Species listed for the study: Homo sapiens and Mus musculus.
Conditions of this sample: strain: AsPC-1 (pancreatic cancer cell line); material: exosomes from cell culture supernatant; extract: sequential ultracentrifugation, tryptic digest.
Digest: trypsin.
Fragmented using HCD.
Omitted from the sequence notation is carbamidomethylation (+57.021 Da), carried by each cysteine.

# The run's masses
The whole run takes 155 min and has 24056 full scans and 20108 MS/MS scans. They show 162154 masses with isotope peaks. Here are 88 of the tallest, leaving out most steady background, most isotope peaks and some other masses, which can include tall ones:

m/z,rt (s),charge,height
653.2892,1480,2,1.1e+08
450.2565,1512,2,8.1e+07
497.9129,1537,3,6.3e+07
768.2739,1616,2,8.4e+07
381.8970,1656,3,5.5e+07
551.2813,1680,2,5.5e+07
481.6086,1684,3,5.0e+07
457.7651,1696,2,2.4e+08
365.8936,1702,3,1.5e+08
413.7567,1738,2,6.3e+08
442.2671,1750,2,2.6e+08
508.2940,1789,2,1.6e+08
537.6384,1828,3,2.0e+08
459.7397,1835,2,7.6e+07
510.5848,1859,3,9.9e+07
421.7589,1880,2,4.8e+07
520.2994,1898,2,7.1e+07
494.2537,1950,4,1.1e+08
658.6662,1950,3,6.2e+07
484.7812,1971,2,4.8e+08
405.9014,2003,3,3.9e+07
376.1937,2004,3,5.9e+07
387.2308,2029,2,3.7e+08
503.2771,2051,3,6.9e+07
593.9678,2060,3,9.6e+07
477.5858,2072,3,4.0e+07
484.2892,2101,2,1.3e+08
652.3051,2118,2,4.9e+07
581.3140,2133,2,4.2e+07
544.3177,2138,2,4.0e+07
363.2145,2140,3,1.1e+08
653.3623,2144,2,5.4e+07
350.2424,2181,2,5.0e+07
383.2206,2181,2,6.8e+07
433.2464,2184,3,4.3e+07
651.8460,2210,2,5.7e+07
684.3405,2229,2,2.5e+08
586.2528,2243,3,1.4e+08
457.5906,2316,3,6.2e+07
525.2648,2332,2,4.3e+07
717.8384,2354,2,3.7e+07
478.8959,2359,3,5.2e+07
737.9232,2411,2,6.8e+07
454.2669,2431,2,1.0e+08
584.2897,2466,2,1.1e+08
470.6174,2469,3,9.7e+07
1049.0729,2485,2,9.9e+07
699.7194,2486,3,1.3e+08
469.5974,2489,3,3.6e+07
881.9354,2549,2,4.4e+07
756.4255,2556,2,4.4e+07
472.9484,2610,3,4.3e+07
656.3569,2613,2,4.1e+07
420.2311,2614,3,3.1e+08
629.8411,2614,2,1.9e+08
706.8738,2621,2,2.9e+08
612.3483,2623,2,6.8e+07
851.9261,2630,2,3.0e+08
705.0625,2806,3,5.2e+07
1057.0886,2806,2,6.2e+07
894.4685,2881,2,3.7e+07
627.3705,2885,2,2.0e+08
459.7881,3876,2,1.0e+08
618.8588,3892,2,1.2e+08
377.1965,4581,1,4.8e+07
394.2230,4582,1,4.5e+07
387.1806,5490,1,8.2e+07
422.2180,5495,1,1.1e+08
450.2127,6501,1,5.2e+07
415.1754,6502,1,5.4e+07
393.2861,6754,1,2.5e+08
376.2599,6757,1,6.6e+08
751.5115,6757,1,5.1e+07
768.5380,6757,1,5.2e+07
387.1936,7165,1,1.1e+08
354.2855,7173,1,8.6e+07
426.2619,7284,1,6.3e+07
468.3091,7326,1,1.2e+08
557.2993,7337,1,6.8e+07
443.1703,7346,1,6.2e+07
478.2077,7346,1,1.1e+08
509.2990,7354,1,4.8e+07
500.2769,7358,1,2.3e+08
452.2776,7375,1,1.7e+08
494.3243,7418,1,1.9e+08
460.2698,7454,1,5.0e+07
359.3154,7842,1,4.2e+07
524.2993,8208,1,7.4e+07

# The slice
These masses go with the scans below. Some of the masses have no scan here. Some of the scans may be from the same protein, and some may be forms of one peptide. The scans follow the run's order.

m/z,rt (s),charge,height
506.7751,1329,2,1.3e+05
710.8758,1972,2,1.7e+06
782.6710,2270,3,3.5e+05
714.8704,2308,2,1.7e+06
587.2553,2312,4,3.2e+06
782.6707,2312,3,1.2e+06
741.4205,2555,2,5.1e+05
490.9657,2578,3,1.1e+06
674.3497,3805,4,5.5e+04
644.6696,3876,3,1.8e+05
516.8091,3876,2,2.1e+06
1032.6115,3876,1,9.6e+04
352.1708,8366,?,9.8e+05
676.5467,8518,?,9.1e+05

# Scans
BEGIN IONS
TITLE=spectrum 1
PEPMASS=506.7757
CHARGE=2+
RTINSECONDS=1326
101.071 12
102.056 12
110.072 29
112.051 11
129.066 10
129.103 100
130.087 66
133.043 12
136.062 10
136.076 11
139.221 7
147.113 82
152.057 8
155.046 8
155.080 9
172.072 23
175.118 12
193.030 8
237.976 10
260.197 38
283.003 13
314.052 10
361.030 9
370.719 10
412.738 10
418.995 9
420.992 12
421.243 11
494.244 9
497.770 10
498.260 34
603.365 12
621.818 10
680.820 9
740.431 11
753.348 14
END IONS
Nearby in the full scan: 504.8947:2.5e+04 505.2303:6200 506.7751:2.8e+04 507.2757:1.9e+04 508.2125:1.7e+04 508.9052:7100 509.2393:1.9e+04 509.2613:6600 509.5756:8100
Interpretation: GNTHTEILK, probability 0.85
Protein: Alpha-1-antiproteinase (SERPINA1, P34955, Bos taurus), a common contaminant
Fragment assignments: 129.103 is y1-H2O, 147.113 is y1, 130.087 is y1-NH3, 260.197 is y2, 498.260 is parent-NH3++, 110.072 is H immonium, 172.072 is b2, 753.348 is b7, 102.056 is E immonium, 740.431 is y6, 421.243 is y7++, 370.719 is y6++, 497.770 is parent-H2O++, 155.046 is b2-NH3

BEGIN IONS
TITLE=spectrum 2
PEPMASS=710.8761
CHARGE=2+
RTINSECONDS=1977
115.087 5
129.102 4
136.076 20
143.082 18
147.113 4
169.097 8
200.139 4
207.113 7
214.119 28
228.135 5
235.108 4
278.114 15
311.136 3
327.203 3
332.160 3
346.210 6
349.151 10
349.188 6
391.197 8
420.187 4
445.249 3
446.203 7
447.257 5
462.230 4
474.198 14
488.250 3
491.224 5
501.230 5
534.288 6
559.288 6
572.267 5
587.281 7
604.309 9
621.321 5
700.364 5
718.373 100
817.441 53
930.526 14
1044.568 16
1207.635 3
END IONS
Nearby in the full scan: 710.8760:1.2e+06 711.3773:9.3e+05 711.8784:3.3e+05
Interpretation: no confident match

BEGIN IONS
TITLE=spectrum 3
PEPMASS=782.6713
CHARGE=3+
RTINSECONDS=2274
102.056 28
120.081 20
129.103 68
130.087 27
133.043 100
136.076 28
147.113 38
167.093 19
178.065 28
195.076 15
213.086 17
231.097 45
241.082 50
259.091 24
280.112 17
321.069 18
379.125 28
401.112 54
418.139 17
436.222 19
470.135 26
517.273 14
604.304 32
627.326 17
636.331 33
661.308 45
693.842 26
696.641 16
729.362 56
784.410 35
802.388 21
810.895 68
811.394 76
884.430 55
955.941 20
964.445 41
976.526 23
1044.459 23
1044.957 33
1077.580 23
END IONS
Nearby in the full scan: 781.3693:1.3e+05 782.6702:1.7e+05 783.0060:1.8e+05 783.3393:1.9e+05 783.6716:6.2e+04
Interpretation: EECCFYADHTGIVRDSMQK, probability 0.99
Protein: a variant or close relative of Env polyprotein (Mela, Q04586, Mus musculus)
Fragment assignments: 133.043 is C(cam) immonium, 811.394 is y14++ isotope, 810.895 is y14++, 129.103 is y1-H2O, 729.362 is y13++, 884.430 is y15++, 401.112 is b3-H2O, 241.082 is b2-H2O, 231.097 is a2, 964.445 is y16++, 147.113 is y1, 636.331 is y11++, 1044.957 is y17++ isotope, 136.076 is Y immonium, 102.056 is a1, 130.087 is y1-NH3, 693.842 is y12++, 259.091 is b2, 976.526 is y8, 1044.459 is y17++, 802.388 is y14-NH3++, 120.081 is F immonium, 321.069 is internal-CC, 627.326 is y11-H2O++, 696.641 is y17+++, 517.273 is y9++

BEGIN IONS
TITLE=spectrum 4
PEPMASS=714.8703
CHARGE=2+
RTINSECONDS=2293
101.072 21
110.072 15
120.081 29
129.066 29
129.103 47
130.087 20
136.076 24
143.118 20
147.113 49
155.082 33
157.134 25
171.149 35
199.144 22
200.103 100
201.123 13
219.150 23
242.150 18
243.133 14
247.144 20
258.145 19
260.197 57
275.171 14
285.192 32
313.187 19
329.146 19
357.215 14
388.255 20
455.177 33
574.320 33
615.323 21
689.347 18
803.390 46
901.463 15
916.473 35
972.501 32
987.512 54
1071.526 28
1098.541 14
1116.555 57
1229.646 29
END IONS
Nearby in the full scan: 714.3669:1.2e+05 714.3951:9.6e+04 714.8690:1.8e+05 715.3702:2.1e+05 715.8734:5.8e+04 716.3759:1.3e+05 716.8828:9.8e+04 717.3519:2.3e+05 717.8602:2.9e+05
Interpretation: GAAIEALNDGELQK, probability 0.99
Protein: Hsc70-interacting protein (St13, Q99L47, Mus musculus)
Fragment assignments: 200.103 is b3, 1116.555 is y10, 987.512 is y9, 147.113 is y1, 129.103 is y1-H2O, 803.390 is y7, 916.473 is y8, 574.320 is y5, 285.192 is a4, 1229.646 is y11, 129.066 is b2, 615.323 is y11++, 101.072 is a2, 388.255 is y3, 130.087 is y1-NH3, 313.187 is b4, 258.145 is y2-NH3, 242.150 is internal-LQ, 689.347 is y6, 1098.541 is y10-H2O, 275.171 is y2, 243.133 is internal-IE

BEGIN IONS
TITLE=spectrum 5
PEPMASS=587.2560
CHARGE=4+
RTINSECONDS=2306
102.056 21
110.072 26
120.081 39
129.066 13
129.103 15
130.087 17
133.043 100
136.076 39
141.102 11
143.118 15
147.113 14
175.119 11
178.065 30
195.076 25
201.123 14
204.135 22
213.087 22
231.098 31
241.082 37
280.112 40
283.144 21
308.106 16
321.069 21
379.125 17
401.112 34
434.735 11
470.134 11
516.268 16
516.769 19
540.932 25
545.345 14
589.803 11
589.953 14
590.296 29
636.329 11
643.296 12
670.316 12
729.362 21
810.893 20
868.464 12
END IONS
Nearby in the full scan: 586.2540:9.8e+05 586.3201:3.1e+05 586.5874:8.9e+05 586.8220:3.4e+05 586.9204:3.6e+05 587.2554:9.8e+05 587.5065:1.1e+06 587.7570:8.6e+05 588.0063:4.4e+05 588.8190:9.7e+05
Same neutral mass as scan 3, at another charge. Recurring here: that scan's y1, y11++, y13++ and y14++.
Interpretation: EECCFYADHTGIVRDSMQK, probability 0.90
Protein: a variant or close relative of Env polyprotein (Mela, Q04586, Mus musculus)
Fragment assignments: 133.043 is C(cam) immonium, 280.112 is internal-CF-CO, 136.076 is Y immonium, 120.081 is F immonium, 241.082 is b2-H2O, 401.112 is b3-H2O, 231.098 is a2, 110.072 is H immonium, 540.932 is y14+++, 321.069 is internal-CC, 729.362 is y13++, 102.056 is a1, 810.893 is y14++, 130.087 is y1-NH3, 308.106 is internal-CF, 129.103 is y1-H2O, 147.113 is y1, 589.953 is y15+++, 643.296 is y16+++, 636.329 is y11++

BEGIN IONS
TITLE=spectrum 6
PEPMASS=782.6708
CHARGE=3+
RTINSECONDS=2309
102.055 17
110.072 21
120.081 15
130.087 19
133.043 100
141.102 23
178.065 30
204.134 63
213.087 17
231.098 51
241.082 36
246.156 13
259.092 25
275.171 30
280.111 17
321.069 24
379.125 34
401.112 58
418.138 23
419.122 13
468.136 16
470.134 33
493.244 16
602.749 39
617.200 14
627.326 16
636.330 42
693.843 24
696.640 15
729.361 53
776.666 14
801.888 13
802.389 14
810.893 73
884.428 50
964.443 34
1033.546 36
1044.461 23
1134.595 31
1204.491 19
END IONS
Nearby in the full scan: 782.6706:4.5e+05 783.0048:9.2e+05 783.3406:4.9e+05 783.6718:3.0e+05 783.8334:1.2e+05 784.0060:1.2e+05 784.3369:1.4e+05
The same precursor as scan 3. The peaks in common include scan 3's y11++, y12++, y13++, y14++, y15++, y16++, y17++ and y17+++.
Interpretation: EECCFYADHTGIVRDSMQK, probability 0.99
Protein: a variant or close relative of Env polyprotein (Mela, Q04586, Mus musculus)
Fragment assignments: 133.043 is C(cam) immonium, 810.893 is y14++, 401.112 is b3-H2O, 729.361 is y13++, 231.098 is a2, 884.428 is y15++, 636.330 is y11++, 241.082 is b2-H2O, 1033.546 is y9, 964.443 is y16++, 1134.595 is y10, 275.171 is y2, 259.092 is b2, 693.843 is y12++, 321.069 is internal-CC, 1044.461 is y17++, 110.072 is H immonium, 130.087 is y1-NH3, 102.055 is a1, 493.244 is y4, 627.326 is y11-H2O++, 468.136 is internal-CCF, 696.640 is y17+++, 120.081 is F immonium, 802.389 is y14-H2O++ isotope, 776.666 is parent-H2O+++, 419.122 is b3, 801.888 is y14-H2O++

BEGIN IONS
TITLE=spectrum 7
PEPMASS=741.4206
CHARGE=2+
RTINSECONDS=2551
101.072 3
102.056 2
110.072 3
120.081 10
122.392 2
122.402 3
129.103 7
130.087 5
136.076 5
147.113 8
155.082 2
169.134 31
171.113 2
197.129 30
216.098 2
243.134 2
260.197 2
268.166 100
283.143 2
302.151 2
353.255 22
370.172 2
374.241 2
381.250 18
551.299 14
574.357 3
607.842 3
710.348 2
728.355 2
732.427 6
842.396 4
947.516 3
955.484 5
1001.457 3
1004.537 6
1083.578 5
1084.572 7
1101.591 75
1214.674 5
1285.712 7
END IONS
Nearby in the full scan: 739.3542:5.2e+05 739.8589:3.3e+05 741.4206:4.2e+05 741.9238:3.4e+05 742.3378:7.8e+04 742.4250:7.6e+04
Interpretation: PVALPGSQGTSLNLK, probability 0.99
Protein: Cordon-bleu protein-like 1 (Cobll1, Q3UMF0, Mus musculus)
Fragment assignments: 268.166 is b3, 1101.591 is y11, 169.134 is a2, 197.129 is b2, 353.255 is a4, 381.250 is b4, 551.299 is y11++, 147.113 is y1, 1285.712 is y13, 1084.572 is y11-NH3, 129.103 is y1-H2O, 732.427 is y7, 1004.537 is y10, 1083.578 is y11-H2O, 1214.674 is y12, 130.087 is y1-NH3, 947.516 is y9, 101.072 is Q immonium, 607.842 is y12++, 574.357 is y5, 260.197 is y2, 374.241 is y3, 370.172 is internal-PGSQ, 155.082 is internal-PG, 171.113 is internal-VA, 216.098 is internal-SQ

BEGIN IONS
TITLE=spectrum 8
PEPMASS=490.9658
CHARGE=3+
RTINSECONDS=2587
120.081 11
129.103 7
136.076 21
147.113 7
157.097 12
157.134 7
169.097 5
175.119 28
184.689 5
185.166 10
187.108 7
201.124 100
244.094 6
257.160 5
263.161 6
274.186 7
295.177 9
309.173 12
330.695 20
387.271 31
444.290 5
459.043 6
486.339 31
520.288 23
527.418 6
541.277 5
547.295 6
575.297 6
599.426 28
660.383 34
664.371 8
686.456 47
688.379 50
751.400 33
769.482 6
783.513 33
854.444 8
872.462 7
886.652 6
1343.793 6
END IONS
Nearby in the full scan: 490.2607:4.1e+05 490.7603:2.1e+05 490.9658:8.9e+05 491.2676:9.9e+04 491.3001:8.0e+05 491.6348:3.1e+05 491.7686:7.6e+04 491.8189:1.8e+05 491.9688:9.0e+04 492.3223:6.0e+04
Interpretation: LSRYPAPSLVIVR, probability 0.99
Protein: Transmembrane protein 59 (Tmem59, Q9QY73, Mus musculus)
Fragment assignments: 201.124 is b2, 688.379 is b6, 686.456 is y6, 660.383 is a6, 783.513 is y7, 486.339 is y4, 387.271 is y3, 599.426 is y5, 175.119 is y1, 520.288 is b4, 136.076 is Y immonium, 309.173 is b5++, 854.444 is b8-H2O, 274.186 is y2, 872.462 is b8, 169.097 is internal-PA, 257.160 is y2-NH3

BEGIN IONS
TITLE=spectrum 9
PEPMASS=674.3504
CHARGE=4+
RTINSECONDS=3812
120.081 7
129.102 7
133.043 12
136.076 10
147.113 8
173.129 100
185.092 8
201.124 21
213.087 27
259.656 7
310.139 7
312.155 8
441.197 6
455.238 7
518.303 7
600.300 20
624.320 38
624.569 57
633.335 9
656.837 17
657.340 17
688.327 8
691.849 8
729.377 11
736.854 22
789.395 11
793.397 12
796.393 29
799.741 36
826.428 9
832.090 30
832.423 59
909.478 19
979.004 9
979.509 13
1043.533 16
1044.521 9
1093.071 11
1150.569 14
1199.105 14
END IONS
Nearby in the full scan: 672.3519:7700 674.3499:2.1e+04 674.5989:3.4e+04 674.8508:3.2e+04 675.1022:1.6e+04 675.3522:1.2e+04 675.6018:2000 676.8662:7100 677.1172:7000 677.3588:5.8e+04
Interpretation: SLPPDVEFNRPFLCILYDRNTK, probability 0.99
Protein: Alpha-1-antiproteinase (SERPINA1, P34955, Bos taurus), a common contaminant
Fragment assignments: 173.129 is a2, 832.423 is y20+++ isotope, 624.569 is y20++++ isotope, 624.320 is y20++++, 799.741 is y19+++, 832.090 is y20+++, 796.393 is y6, 213.087 is internal-PD, 201.124 is b2, 909.478 is y7, 1043.533 is y16++, 1150.569 is y18++, 1199.105 is y19++, 979.509 is y15++ isotope, 133.043 is C(cam) immonium, 1093.071 is y17++, 136.076 is Y immonium, 979.004 is y15++, 633.335 is y5, 147.113 is y1, 185.092 is internal-PD-CO, 312.155 is internal-PDV, 691.849 is b12-NH3++, 518.303 is y4, 259.656 is y4++, 129.102 is y1-H2O, 120.081 is F immonium, 310.139 is internal-PPD, 455.238 is y7++, 441.197 is internal-PDVE

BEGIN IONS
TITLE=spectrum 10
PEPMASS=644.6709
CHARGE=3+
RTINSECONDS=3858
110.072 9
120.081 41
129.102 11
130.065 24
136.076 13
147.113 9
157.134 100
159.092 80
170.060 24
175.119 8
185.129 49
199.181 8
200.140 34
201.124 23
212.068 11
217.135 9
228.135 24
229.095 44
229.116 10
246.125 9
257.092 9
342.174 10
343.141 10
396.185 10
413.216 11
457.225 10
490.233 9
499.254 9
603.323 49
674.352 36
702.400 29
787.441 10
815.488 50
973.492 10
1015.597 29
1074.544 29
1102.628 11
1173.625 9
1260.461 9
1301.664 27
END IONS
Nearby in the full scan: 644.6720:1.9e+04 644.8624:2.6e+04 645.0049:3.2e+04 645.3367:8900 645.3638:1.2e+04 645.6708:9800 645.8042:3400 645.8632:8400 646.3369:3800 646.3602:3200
Interpretation: no peptide assigned

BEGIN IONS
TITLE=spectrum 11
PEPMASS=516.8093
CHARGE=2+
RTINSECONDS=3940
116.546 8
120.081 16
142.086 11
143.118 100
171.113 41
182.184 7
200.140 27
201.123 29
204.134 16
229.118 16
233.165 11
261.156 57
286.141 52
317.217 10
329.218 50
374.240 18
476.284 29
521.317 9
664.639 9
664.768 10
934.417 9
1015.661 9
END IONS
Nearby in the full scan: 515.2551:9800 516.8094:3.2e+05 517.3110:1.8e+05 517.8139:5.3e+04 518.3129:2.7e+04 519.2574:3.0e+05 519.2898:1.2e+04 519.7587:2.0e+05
Interpretation: GLDLLFLKGG, probability 0.99
Protein: a variant or close relative of Env polyprotein (Mela, Q04586, Mus musculus)
Fragment assignments: 143.118 is a2, 261.156 is y3, 286.141 is b3, 171.113 is b2, 201.123 is internal-LD-CO, 374.240 is y4, 120.081 is F immonium, 229.118 is internal-LD

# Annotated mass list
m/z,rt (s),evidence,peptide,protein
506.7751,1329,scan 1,GNTHTEILK,"SERPINA1 of Bos taurus, a contaminant"
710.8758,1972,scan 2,unlabelled,-
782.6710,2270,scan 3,EECCFYADHTGIVRDSMQK,a variant or close relative of Mela
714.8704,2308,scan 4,GAAIEALNDGELQK,St13
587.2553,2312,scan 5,EECCFYADHTGIVRDSMQK,a variant or close relative of Mela
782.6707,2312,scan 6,EECCFYADHTGIVRDSMQK,a variant or close relative of Mela
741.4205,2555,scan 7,PVALPGSQGTSLNLK,Cobll1
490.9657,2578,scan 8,LSRYPAPSLVIVR,Tmem59
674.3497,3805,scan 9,SLPPDVEFNRPFLCILYDRNTK,"SERPINA1 of Bos taurus, a contaminant"
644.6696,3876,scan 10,unlabelled,-
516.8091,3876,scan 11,GLDLLFLKGG,a variant or close relative of Mela
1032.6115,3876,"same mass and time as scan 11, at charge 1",GLDLLFLKGG,a variant or close relative of Mela
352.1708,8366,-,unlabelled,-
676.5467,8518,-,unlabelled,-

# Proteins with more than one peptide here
- Scans 1 and 9: 2 peptides of Alpha-1-antiproteinase (SERPINA1, P34955, Bos taurus), a common contaminant. These scans cover residues 92-100 and 381-402 of its 416 residues.
- Scans 3, 5, 6 and 11: 2 peptides of Env polyprotein (Mela, Q04586, Mus musculus) or of its close relatives.